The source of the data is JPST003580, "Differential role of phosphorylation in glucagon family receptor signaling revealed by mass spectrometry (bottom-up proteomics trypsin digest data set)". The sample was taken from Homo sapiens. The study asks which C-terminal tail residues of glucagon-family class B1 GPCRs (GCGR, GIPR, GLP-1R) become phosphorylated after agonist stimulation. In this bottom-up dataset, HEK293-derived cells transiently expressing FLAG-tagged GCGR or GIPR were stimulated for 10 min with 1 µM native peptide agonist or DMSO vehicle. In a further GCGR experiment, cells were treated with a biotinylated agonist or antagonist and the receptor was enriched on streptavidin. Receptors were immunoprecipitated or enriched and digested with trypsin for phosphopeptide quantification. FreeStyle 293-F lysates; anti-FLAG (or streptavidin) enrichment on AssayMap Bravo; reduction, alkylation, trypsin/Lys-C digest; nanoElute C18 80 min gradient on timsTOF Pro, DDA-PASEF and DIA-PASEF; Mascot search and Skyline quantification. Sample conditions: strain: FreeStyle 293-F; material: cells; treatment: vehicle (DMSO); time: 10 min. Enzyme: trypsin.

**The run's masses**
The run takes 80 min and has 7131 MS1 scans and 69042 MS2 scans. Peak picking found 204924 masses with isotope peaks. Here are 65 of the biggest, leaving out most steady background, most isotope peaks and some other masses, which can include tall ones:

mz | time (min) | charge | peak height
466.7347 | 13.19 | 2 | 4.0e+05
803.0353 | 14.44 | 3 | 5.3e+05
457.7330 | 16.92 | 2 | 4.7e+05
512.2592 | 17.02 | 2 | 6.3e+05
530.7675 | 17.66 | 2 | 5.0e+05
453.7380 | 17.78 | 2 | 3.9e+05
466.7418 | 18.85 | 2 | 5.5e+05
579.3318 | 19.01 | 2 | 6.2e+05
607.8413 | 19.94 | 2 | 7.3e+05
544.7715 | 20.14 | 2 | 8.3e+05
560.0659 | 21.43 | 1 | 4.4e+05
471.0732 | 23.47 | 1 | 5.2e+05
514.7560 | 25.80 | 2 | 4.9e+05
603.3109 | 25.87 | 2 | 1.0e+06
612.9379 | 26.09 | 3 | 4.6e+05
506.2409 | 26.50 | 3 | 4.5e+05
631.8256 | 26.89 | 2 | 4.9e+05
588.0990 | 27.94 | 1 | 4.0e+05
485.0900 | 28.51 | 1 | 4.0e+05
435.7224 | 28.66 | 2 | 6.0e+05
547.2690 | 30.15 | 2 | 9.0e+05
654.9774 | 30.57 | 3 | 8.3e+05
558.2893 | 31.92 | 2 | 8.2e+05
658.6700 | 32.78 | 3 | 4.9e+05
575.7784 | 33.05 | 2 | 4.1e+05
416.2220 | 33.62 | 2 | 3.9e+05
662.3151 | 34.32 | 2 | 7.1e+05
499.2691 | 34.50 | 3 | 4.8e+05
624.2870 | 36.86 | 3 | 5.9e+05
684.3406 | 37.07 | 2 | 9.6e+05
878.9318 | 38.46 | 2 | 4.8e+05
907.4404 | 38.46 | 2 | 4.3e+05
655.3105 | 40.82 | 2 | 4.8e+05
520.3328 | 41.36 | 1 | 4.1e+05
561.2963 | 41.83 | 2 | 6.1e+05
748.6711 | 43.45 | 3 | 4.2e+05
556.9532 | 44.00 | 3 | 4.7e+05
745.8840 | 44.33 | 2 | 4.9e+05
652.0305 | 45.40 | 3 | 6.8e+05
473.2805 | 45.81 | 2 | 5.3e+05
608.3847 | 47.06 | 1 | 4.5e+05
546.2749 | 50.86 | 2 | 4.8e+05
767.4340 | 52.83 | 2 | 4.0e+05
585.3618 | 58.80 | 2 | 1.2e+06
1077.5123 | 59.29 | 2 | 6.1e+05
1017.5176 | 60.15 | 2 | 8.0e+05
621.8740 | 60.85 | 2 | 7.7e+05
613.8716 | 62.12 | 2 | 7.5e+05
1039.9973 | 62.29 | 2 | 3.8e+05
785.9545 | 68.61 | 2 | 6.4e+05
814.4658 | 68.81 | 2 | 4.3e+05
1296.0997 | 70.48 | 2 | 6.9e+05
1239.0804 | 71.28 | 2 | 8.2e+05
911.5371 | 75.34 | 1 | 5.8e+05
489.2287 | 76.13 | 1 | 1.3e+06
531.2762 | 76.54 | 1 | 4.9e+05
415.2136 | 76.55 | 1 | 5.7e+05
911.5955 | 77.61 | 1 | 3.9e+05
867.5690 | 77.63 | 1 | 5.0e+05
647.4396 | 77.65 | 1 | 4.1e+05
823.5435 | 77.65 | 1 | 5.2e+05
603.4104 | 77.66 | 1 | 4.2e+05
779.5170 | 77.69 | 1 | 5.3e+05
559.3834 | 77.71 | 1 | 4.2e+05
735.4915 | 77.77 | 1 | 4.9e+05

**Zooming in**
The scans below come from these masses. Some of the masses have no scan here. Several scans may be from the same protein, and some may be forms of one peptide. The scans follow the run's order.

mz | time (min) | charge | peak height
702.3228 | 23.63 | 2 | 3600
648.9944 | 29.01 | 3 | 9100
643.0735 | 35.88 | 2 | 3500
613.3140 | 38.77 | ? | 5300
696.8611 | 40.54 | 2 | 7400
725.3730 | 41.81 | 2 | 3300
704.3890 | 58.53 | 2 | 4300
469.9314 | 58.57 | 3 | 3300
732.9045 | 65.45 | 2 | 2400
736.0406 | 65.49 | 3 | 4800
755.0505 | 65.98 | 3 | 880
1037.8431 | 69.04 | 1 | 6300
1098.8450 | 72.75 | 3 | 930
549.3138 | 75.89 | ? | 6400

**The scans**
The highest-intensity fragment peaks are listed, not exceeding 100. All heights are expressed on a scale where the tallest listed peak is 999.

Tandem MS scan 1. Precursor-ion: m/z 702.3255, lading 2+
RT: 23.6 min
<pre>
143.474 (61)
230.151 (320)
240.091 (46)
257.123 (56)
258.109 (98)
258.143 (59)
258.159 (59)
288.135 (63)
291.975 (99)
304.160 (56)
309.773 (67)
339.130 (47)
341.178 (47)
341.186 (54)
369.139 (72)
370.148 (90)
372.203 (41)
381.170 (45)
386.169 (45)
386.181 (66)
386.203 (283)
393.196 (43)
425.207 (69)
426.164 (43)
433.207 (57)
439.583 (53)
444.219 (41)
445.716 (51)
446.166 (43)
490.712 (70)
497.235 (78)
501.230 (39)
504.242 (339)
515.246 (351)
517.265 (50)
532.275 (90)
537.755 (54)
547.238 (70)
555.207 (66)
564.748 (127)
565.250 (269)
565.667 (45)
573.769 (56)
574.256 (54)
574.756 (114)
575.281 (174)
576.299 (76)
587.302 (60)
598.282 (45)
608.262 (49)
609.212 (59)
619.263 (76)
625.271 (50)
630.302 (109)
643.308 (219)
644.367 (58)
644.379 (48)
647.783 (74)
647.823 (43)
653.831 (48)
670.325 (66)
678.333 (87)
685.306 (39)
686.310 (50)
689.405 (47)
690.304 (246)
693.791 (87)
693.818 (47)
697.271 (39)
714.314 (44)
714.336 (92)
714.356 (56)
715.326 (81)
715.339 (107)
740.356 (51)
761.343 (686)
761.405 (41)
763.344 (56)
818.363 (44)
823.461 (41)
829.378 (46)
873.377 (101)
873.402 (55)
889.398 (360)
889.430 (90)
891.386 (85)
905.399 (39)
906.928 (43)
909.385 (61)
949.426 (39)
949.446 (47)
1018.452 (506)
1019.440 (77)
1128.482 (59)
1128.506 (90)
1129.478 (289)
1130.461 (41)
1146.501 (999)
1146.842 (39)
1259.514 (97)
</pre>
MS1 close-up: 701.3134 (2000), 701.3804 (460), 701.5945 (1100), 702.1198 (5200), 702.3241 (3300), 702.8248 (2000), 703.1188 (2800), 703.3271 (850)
Peak labels: 1146.501 is y10, 761.343 is y7, 1018.452 is y9, 889.398 is y8, 515.246 is b4, 504.242 is y4, 230.151 is a2, 1129.478 is y10-17, 386.203 is b3, 565.250 is y10-17^2+, 690.304 is y6, 643.308 is b5, 575.281 is y5, 564.748 is y10-18^2+, 630.302 is y11^2+, 258.109 is internal-QE, 714.336 is b6, 497.235 is b4-18, 258.143 is b2, 1128.482 is y10-18, 433.207 is y3, 304.160 is y2, 693.818 is precursor-17^2+, 829.378 is b7, 381.170 is y7^2+, 386.169 is internal-QEQ
Likeliest peptide: [Carbamidomethyl]-SLQEQADAAEER (prob. 0.85) or something unlisted (prob. 0.15)
From: Isoform 5 of Tropomyosin alpha-1 chain (TPM1, P09493-5)

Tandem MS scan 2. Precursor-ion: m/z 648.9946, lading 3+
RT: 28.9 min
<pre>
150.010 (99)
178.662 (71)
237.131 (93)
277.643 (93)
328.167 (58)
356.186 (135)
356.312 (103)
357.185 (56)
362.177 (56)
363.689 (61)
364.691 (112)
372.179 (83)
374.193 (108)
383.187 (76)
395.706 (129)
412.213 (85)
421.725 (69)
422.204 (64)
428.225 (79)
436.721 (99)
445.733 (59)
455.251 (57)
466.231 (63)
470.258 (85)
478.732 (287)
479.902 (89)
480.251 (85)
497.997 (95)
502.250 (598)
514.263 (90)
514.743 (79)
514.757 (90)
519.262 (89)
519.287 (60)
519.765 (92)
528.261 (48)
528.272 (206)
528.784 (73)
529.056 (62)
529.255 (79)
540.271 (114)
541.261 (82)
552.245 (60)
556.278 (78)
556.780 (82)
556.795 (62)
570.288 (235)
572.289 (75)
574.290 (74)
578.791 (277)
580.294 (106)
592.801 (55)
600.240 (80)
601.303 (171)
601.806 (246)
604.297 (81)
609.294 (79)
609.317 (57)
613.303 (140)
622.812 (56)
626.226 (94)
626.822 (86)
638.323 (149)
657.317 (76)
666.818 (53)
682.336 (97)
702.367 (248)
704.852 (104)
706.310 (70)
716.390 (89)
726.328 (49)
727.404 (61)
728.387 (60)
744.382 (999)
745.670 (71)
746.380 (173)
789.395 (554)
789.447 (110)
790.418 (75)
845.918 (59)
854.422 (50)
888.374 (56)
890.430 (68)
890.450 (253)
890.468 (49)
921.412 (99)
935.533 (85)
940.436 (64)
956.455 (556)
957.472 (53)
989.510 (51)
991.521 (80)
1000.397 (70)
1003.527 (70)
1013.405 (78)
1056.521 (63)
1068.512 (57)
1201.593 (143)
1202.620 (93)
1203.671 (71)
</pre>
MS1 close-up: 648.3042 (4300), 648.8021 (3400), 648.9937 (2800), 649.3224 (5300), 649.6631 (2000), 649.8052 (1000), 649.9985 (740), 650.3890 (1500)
Peak labels: 744.382 is b7, 502.250 is y4, 956.455 is b9, 789.395 is y7, 478.732 is b9^2+, 578.791 is b11^2+, 890.450 is y8, 702.367 is y6, 601.806 is y11^2+ isotope, 570.288 is y16^3+, 528.272 is b10^2+, 601.303 is y11^2+, 1201.593 is y11, 613.303 is b12-18^2+, 356.186 is b3-18, 374.193 is b3, 436.721 is y8-18^2+, 237.131 is b2, 277.643 is b5-18^2+, 519.765 is b10-18^2+ isotope, 519.262 is b10-18^2+, 412.213 is b8-18^2+, 572.289 is b5, 363.689 is b7-18^2+, 445.733 is y8^2+, 845.918 is y16-18^2+, 328.167 is b6-18^2+, 989.510 is y9
Likeliest peptide: HVHPTTAPDVTSSLPEEK (prob. 0.99)
From: Myosin phosphatase Rho-interacting protein (MPRIP, Q6WCQ1)

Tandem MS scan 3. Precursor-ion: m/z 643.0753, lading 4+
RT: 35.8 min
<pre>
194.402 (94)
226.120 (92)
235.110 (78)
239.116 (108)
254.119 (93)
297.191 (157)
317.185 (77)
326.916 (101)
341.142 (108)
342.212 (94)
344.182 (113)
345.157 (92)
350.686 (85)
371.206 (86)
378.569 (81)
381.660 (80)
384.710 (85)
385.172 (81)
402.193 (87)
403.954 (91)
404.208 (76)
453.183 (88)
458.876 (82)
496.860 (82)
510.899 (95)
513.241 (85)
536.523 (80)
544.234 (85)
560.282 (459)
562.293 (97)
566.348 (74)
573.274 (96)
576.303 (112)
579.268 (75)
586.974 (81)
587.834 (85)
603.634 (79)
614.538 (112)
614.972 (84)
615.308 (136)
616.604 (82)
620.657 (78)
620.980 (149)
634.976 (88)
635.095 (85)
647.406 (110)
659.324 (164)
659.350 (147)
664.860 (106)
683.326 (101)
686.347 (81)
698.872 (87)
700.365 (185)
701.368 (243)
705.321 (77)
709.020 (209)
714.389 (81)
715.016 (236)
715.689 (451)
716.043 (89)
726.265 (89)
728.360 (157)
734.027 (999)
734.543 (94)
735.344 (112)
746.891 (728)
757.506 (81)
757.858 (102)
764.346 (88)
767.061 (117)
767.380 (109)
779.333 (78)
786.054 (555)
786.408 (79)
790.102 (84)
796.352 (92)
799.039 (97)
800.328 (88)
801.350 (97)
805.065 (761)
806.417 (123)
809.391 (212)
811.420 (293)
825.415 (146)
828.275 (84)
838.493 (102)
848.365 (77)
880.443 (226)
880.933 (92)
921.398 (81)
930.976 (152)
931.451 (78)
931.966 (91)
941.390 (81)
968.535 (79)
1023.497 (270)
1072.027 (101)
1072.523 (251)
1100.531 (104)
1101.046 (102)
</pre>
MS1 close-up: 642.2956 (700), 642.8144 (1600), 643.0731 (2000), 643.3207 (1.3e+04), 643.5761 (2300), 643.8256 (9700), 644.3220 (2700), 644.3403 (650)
Peak labels: no assignments
Likeliest peptide: no peptide assigned

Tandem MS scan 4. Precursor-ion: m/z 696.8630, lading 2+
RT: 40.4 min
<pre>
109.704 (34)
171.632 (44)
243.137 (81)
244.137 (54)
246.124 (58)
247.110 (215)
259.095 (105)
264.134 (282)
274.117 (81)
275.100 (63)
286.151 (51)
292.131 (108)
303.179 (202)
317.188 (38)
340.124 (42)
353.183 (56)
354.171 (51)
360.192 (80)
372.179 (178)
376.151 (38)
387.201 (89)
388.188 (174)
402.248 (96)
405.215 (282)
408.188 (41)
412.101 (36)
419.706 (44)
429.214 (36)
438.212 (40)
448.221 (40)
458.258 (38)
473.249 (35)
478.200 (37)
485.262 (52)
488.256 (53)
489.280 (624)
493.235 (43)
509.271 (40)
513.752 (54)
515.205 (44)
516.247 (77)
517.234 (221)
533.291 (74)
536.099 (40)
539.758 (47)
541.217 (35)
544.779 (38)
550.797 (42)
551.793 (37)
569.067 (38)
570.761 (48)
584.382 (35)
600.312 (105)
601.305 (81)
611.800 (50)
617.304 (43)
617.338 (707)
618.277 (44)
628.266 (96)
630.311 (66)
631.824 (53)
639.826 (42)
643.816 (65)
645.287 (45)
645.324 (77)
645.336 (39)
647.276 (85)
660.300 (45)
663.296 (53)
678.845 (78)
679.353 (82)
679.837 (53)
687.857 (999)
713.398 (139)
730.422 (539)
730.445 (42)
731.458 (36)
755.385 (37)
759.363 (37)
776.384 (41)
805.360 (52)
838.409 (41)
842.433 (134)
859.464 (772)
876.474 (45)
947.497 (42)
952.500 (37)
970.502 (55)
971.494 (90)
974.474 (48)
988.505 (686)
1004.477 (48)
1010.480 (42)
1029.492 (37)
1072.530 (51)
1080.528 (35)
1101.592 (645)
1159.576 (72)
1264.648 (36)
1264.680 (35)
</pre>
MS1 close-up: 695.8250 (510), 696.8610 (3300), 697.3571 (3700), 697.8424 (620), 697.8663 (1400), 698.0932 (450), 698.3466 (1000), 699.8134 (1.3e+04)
Peak labels: 687.857 is precursor-18^2+, 859.464 is y7, 617.338 is y5, 988.505 is y8, 1101.592 is y9, 489.280 is y4, 730.422 is y6, 405.215 is b3, 264.134 is a2, 517.234 is b4-17, 303.179 is y2, 372.179 is internal-LEE, 388.188 is b3-17, 713.398 is y6-17, 842.433 is y7-17, 292.131 is b2, 259.095 is internal-EE, 600.312 is y5-17, 402.248 is y3, 971.494 is y8-17, 387.201 is b3-18, 274.117 is b2-18, 516.247 is b4-18, 275.100 is b2-17, 970.502 is y8-18, 663.296 is b5, 485.262 is internal-LEEL, 286.151 is y2-17, 1072.530 is b9-18, 645.287 is b5-18, 776.384 is b6, 759.363 is b6-17, 1264.648 is y10
Likeliest peptide: QYLEELQSVQR (prob. 0.99)
From: Myosin phosphatase Rho-interacting protein (MPRIP, Q6WCQ1)

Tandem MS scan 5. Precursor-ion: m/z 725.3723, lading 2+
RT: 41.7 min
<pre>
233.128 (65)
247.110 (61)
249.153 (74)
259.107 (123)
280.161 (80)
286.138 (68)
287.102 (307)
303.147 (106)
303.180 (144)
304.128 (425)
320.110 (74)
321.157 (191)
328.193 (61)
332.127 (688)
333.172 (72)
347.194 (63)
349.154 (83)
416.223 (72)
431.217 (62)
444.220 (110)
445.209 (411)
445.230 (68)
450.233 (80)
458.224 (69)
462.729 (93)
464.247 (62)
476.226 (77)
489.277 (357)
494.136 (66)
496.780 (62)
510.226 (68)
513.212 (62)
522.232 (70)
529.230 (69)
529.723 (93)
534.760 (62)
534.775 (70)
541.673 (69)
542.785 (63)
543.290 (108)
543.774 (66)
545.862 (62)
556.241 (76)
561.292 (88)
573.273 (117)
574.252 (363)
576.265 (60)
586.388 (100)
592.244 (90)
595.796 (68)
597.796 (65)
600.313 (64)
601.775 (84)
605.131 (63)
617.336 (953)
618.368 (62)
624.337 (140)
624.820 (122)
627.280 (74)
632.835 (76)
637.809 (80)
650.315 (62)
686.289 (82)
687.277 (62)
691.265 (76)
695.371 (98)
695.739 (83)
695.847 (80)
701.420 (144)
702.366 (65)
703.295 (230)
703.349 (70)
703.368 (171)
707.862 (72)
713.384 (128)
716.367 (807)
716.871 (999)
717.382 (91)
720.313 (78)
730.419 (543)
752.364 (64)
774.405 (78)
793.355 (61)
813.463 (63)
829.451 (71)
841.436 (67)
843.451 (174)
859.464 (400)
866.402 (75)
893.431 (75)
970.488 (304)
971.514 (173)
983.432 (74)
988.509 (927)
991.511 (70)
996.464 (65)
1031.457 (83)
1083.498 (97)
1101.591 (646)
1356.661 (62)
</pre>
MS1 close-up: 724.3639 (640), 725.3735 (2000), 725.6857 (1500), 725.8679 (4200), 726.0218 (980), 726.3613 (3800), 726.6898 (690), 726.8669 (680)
Peak labels: no assignments
Likeliest peptide: unknown

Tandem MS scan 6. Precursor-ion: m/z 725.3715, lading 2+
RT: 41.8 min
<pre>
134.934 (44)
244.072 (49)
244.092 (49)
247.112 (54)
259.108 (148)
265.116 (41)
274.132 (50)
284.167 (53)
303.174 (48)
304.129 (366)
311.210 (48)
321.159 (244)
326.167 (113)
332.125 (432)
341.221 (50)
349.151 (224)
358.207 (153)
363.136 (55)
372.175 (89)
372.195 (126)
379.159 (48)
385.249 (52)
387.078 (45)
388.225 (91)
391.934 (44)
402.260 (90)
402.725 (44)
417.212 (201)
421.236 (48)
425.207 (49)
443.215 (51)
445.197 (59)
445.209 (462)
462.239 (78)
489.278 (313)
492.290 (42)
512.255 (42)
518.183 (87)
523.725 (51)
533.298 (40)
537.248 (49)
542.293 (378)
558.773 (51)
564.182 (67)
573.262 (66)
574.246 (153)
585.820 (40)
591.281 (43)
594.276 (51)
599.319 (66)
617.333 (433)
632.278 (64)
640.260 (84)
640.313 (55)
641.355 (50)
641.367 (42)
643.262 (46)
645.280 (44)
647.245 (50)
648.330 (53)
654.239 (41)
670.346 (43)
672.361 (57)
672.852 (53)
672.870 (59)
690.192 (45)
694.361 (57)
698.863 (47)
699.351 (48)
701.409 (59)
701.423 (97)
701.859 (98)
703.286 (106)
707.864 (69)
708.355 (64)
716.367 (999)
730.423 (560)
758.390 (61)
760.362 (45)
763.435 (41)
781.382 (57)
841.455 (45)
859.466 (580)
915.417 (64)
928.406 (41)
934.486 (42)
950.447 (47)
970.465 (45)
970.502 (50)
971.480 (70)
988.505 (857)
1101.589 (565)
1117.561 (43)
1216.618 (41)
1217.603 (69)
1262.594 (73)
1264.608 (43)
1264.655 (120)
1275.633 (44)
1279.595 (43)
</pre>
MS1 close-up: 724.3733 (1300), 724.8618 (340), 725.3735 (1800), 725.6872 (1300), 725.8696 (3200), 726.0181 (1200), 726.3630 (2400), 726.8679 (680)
Against scan 4, the neutral mass is about 57.02 Da heavier. The peaks in common include that scan's y2, y4, y5, y6, y7, y8, y9 and y10. Moved by the same mass: that scan's b2 to 349.151, b3 to 462.239.
Peak labels: 716.367 is precursor-18^2+, 988.505 is y8, 859.466 is y7, 1101.589 is y9, 730.423 is y6, 445.209 is b3-17, 617.333 is y5, 332.125 is b2-17, 542.293 is y9-18^2+, 489.278 is y4, 321.159 is a2, 349.151 is b2, 574.246 is b4-17, 1264.655 is y10, 703.286 is b5-17, 372.175 is internal-LEE, 462.239 is b3, 971.480 is y8-17, 599.319 is y5-18, 573.262 is b4-18, 970.502 is y8-18, 303.174 is y2, 421.236 is y7-18^2+, 841.455 is y7-18, 1275.633 is b10, 591.281 is b4
Likeliest peptide: [Carbamidomethyl]-QYLEELQSVQR (prob. 0.60) or something unlisted (prob. 0.40)
From: Myosin phosphatase Rho-interacting protein (MPRIP, Q6WCQ1), if the peptide is right

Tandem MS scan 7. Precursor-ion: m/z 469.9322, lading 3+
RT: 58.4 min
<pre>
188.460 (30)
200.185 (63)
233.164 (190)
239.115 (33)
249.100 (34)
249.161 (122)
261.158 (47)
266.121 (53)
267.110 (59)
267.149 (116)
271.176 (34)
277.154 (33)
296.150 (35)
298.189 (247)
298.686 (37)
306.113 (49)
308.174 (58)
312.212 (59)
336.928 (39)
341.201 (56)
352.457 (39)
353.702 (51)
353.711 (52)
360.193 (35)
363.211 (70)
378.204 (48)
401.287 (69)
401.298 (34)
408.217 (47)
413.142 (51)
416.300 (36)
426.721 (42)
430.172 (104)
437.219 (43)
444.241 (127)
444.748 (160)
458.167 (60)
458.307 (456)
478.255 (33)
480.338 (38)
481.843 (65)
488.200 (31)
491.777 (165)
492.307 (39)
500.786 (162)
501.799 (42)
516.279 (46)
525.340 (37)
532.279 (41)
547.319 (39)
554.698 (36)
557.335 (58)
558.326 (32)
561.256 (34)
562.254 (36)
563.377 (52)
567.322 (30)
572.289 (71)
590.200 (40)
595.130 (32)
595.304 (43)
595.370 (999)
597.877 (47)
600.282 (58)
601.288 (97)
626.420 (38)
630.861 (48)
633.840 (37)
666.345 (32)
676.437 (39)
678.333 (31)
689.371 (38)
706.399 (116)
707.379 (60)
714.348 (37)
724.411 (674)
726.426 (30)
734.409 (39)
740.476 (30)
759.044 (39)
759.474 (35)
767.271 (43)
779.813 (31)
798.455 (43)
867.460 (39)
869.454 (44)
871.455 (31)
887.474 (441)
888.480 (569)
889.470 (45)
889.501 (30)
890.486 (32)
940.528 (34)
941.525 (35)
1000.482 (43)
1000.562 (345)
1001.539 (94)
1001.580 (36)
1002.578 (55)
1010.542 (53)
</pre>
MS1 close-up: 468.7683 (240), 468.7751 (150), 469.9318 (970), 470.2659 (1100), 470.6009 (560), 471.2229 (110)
Peak labels: 595.370 is y5, 724.411 is y6, 458.307 is y4, 887.474 is y7, 1000.562 is y8, 298.189 is y5^2+, 491.777 is y8-18^2+, 500.786 is y8^2+, 444.241 is y7^2+, 249.161 is internal-LY-28, 706.399 is y6-18, 267.149 is a2, 430.172 is internal-YEH, 401.287 is y3, 707.379 is y6-17, 267.110 is internal-EH, 308.174 is internal-HGL, 557.335 is y9^2+, 353.702 is y6-18^2+, 630.861 is y10^2+, 869.454 is y7-18, 437.219 is internal-EHGL, 249.100 is internal-EH-18, 271.176 is y2-17, 239.115 is internal-EH-28, 277.154 is internal-LY
Likeliest peptide: FFILYEHGLLR (prob. 0.99)
From: Myosin phosphatase Rho-interacting protein (MPRIP, Q6WCQ1)

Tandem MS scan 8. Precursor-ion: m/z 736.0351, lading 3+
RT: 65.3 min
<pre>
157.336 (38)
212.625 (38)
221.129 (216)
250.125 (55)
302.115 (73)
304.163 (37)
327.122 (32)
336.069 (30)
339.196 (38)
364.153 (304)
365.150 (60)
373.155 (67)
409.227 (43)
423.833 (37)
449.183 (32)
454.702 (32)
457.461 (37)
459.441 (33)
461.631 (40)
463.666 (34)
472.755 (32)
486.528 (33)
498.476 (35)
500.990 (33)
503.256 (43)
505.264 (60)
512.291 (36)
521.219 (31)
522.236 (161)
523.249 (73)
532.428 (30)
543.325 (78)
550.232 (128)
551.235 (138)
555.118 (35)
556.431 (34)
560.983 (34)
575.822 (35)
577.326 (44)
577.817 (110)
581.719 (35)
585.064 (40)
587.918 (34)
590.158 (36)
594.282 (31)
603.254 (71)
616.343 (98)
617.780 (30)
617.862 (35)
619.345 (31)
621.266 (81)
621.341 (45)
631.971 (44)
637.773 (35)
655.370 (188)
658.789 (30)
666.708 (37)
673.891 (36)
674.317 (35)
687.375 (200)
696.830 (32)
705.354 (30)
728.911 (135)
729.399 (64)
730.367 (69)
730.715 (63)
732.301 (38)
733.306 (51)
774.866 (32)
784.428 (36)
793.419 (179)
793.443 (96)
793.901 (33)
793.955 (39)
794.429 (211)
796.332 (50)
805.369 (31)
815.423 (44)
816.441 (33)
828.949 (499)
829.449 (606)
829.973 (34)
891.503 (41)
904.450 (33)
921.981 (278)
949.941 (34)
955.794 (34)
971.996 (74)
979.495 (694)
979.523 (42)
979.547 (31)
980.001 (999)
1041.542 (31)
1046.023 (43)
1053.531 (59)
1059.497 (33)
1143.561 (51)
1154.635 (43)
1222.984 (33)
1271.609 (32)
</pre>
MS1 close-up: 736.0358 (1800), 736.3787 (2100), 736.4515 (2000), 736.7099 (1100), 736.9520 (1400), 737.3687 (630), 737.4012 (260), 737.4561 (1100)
Peak labels: 980.001 is y16^2+ isotope, 979.495 is y16^2+, 829.449 is y14^2+ isotope, 828.949 is y14^2+, 364.153 is b3, 921.981 is y15^2+, 221.129 is a2, 687.375 is y6, 655.370 is y11^2+, 793.419 is y13^2+, 522.236 is a4, 728.911 is y12^2+, 550.232 is b4, 616.343 is y5, 621.266 is b5, 603.254 is b5-18, 730.367 is precursor-17^3+, 577.326 is y10^2+, 815.423 is y7, 503.256 is y4, 732.301 is b6-18, 304.163 is y2, 784.428 is y13-18^2+, 449.183 is internal-FDW
Likeliest peptide: TFDWAEFRPIQQALAQER (prob. 0.90)
From: Myosin phosphatase Rho-interacting protein (MPRIP, Q6WCQ1)

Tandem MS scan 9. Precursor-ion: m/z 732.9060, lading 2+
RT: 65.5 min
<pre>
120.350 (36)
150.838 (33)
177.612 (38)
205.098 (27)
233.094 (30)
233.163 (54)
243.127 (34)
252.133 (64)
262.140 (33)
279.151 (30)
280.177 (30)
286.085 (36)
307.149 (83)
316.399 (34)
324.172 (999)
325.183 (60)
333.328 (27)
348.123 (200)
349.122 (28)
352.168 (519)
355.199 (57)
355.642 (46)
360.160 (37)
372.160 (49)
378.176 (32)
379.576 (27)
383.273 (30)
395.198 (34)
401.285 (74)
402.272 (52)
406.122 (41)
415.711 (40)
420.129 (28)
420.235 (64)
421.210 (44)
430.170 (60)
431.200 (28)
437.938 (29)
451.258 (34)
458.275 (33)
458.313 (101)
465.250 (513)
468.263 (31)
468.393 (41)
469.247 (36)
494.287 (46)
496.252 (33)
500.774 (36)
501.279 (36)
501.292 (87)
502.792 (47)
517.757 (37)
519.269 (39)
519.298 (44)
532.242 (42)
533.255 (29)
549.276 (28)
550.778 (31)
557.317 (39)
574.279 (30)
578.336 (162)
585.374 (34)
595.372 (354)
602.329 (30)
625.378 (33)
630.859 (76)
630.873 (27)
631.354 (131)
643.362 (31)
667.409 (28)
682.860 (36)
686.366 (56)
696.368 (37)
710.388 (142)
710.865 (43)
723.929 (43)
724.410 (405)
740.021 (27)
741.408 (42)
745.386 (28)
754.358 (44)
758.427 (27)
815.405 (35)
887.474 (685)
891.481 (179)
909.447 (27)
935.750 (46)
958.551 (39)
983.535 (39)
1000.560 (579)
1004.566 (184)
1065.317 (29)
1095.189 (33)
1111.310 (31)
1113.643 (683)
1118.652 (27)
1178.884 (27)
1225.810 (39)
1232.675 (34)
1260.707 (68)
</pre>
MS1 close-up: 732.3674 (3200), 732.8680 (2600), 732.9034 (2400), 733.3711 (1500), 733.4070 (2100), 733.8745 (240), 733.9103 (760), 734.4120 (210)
Compared with scan 7, the neutral mass is about 57.02 Da heavier. Shared peaks include that scan's y3, y4, y5, y6, y7, y8, y8^2+ and y10^2+.
Peak labels: 324.172 is a2, 887.474 is y7, 1113.643 is y9, 1000.560 is y8, 352.168 is b2, 465.250 is b3, 724.410 is y6, 595.372 is y5, 578.336 is b4, 458.313 is y4, 630.859 is y10^2+, 401.285 is y3, 1260.707 is y10, 430.170 is internal-YEH, 741.408 is b5, 557.317 is y9^2+, 983.535 is y8-17, 501.279 is y8^2+ isotope, 500.774 is y8^2+, 205.098 is b1
Likeliest peptide: [Carbamidomethyl]-FFILYEHGLLR (prob. 0.85) or something unlisted (prob. 0.15)
From: Myosin phosphatase Rho-interacting protein (MPRIP, Q6WCQ1)

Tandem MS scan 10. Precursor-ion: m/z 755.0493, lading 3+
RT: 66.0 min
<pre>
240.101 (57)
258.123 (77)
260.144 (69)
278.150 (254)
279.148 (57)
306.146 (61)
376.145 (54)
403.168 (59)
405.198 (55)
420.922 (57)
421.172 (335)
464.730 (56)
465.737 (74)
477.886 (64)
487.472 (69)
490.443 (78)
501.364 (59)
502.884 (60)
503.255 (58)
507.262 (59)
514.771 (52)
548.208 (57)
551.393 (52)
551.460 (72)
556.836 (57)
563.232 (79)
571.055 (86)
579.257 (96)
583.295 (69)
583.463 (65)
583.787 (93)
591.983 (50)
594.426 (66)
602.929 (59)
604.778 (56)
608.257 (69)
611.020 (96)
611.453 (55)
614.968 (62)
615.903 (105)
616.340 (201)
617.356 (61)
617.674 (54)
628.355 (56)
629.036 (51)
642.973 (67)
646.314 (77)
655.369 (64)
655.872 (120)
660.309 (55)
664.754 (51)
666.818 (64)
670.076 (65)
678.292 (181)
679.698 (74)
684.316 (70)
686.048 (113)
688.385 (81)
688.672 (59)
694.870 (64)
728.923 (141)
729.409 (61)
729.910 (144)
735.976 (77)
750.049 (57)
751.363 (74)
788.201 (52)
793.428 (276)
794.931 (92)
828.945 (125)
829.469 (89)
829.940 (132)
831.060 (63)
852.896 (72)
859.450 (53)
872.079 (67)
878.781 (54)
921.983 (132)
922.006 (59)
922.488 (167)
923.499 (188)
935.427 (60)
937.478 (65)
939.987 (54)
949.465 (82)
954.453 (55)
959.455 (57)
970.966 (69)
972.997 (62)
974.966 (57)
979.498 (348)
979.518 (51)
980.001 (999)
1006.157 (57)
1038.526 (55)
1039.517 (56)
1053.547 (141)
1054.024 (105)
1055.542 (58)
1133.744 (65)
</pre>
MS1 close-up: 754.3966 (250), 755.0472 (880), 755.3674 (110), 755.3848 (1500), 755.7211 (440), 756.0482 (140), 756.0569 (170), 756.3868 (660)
Peak labels: 979.498 is y16^2+, 421.172 is b3, 793.428 is y13^2+, 278.150 is a2, 616.340 is y5, 678.292 is b5, 922.488 is y15^2+ isotope, 921.983 is y15^2+, 828.945 is y14^2+, 655.369 is y11^2+, 306.146 is b2, 403.168 is b3-18, 503.255 is y4
Likeliest peptide: [Carbamidomethyl]-TFDWAEFRPIQQALAQER (prob. 0.35) or something unlisted (prob. 0.65)
From: Myosin phosphatase Rho-interacting protein (MPRIP, Q6WCQ1), if the peptide is right

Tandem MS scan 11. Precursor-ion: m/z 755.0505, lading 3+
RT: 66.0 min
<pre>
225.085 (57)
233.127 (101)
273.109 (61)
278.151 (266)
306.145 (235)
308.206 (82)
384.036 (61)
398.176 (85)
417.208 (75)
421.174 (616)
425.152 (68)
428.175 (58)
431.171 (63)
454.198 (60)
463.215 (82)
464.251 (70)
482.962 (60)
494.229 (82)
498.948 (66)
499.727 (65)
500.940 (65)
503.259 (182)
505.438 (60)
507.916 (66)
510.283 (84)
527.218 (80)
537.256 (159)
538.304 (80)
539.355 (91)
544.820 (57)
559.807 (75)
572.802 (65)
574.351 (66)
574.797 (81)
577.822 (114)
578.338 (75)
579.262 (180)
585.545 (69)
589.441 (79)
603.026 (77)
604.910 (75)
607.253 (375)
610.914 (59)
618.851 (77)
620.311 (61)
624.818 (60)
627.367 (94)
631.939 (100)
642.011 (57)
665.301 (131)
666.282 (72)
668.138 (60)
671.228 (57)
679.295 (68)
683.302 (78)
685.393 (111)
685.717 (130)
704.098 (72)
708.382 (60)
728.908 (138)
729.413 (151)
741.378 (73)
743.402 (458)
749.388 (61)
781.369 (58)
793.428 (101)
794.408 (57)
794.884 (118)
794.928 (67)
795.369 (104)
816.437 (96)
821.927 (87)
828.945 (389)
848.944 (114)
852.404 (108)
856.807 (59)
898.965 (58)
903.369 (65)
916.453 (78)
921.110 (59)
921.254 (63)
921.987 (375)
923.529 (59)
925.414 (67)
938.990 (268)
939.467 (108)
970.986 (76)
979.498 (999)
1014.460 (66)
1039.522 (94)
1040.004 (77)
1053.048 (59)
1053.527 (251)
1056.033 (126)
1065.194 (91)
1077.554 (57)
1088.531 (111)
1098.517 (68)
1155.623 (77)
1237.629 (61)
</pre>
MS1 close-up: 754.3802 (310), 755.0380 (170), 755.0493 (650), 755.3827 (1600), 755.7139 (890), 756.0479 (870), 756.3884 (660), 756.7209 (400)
Peak labels: 979.498 is y16^2+, 421.174 is b3, 828.945 is y14^2+, 607.253 is b4, 921.987 is y15^2+, 278.151 is a2, 306.145 is b2, 503.259 is y4, 579.262 is a4, 729.413 is y12^2+ isotope, 728.908 is y12^2+, 793.428 is y13^2+, 916.453 is b15^2+, 970.986 is y16-17^2+
Likeliest peptide: [Carbamidomethyl]-TFDWAEFRPIQQALAQER (prob. 0.40) or something unlisted (prob. 0.60)
From: Myosin phosphatase Rho-interacting protein (MPRIP, Q6WCQ1), if the peptide is right

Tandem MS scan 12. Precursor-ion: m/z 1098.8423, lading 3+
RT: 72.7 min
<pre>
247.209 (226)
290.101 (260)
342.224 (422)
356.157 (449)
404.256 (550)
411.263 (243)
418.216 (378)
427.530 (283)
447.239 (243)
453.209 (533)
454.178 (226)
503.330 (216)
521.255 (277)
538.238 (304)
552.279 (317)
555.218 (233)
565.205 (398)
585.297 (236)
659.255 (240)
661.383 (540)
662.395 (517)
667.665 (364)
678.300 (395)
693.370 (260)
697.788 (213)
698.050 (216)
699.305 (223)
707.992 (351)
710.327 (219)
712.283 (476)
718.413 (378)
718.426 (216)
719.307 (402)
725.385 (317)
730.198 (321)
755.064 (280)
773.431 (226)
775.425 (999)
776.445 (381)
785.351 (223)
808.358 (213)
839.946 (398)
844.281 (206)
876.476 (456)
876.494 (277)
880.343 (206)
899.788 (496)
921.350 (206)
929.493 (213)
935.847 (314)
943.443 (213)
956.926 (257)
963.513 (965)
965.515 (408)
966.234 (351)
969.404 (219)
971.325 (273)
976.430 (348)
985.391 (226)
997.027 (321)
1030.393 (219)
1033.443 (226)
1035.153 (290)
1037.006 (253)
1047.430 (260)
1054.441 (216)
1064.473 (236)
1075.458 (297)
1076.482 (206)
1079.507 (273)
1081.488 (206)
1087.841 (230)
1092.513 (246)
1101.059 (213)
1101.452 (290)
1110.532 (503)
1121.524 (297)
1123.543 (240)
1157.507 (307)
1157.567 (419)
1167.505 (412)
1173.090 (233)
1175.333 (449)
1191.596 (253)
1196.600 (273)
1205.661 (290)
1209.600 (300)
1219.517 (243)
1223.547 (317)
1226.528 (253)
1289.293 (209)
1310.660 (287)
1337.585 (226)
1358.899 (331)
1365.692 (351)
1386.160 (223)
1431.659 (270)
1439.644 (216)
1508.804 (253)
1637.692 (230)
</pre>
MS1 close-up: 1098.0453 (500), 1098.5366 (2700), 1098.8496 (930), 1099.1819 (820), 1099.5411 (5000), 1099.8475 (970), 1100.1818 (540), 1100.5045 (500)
Peak labels: 775.425 is y9, 963.513 is y11, 404.256 is y4, 661.383 is y7, 1110.532 is y21^2+, 876.476 is y10, 719.307 is b6, 418.216 is b3, 718.413 is y8, 1075.458 is b9, 1037.006 is y20^2+, 1637.692 is b14-17, 1337.585 is y25-17^2+
Likeliest peptide: [Carbamidomethyl]-FNVGEDC[Carbamidomethyl]PVFDGLFEFC[Carbamidomethyl]QLSTGGSVASAVK (prob. 0.40) or something unlisted (prob. 0.60)
From: Histone deacetylase 1 (HDAC1, Q13547), if the peptide is right

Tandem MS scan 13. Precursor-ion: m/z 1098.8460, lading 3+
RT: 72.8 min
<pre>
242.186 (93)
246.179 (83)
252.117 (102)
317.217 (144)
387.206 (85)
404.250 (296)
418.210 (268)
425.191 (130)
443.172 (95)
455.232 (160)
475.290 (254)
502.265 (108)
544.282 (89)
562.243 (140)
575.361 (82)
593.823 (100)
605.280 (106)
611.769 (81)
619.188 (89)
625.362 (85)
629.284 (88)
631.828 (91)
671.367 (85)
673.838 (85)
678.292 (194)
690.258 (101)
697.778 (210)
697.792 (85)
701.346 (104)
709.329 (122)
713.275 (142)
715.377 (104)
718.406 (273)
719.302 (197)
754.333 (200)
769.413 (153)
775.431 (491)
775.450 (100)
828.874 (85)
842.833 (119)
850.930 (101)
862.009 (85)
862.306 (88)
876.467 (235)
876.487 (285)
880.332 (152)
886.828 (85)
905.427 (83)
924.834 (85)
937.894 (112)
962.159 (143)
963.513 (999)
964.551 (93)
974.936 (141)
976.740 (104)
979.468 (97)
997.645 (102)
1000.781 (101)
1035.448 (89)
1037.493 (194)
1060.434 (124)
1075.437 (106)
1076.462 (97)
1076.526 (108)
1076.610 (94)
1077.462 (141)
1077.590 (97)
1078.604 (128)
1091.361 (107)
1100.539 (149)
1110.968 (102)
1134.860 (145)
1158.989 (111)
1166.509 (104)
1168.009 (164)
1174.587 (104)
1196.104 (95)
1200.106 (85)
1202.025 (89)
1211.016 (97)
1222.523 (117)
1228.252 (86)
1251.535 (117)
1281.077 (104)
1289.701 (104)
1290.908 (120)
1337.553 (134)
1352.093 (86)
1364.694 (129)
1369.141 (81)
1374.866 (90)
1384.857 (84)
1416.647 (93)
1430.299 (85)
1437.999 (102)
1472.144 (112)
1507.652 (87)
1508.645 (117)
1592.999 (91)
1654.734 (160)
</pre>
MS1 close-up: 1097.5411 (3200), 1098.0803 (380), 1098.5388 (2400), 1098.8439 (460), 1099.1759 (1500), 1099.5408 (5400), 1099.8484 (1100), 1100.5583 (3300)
Peak labels: 963.513 is y11, 775.431 is y9, 404.250 is y4, 876.487 is y10, 718.406 is y8, 418.210 is b3, 475.290 is y5, 719.302 is b6, 1654.734 is b14, 317.217 is y3, 1337.553 is b11, 1364.694 is y14, 1222.523 is b10, 1508.645 is b13 isotope, 1075.437 is b9, 593.823 is y13-18^2+, 979.468 is y19^2+, 1076.610 is y12, 862.306 is b7-17, 1507.652 is b13, 673.838 is y14-18^2+, 1200.106 is y23-17^2+, 246.179 is y2
Likeliest peptide: [Carbamidomethyl]-FNVGEDC[Carbamidomethyl]PVFDGLFEFC[Carbamidomethyl]QLSTGGSVASAVK (prob. 0.40) or something unlisted (prob. 0.60)
From: Histone deacetylase 1 (HDAC1, Q13547), if the peptide is right

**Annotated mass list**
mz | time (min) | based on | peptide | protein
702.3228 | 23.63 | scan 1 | [Carbamidomethyl]-SLQEQADAAEER | TPM1
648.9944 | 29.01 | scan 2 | HVHPTTAPDVTSSLPEEK | MPRIP
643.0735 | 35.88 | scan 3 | not assigned | -
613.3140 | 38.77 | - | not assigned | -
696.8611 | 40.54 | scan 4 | QYLEELQSVQR | MPRIP
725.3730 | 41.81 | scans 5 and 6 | [Carbamidomethyl]-QYLEELQSVQR (uncertain) | MPRIP, if the peptide is right
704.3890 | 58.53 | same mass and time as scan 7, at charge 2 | FFILYEHGLLR | MPRIP
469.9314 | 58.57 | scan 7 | FFILYEHGLLR | MPRIP
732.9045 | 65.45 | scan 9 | [Carbamidomethyl]-FFILYEHGLLR | MPRIP
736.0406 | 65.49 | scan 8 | TFDWAEFRPIQQALAQER | MPRIP
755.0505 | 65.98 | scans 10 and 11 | [Carbamidomethyl]-TFDWAEFRPIQQALAQER (only a guess) | MPRIP, if the peptide is right
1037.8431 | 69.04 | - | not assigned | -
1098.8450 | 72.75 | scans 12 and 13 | [Carbamidomethyl]-FNVGEDC[Carbamidomethyl]PVFDGLFEFC[Carbamidomethyl]QLSTGGSVASAVK (only a guess) | HDAC1, if the peptide is right
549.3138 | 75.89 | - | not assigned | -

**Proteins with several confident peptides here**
- Scans 2, 4, 7, 8 and 9: 4 peptides of Myosin phosphatase Rho-interacting protein (MPRIP, Q6WCQ1). These scans cover residues 73-83, 481-498, 542-559 and 808-818 of its 1025 residues. Scans 6, 10 and 11 may belong here too.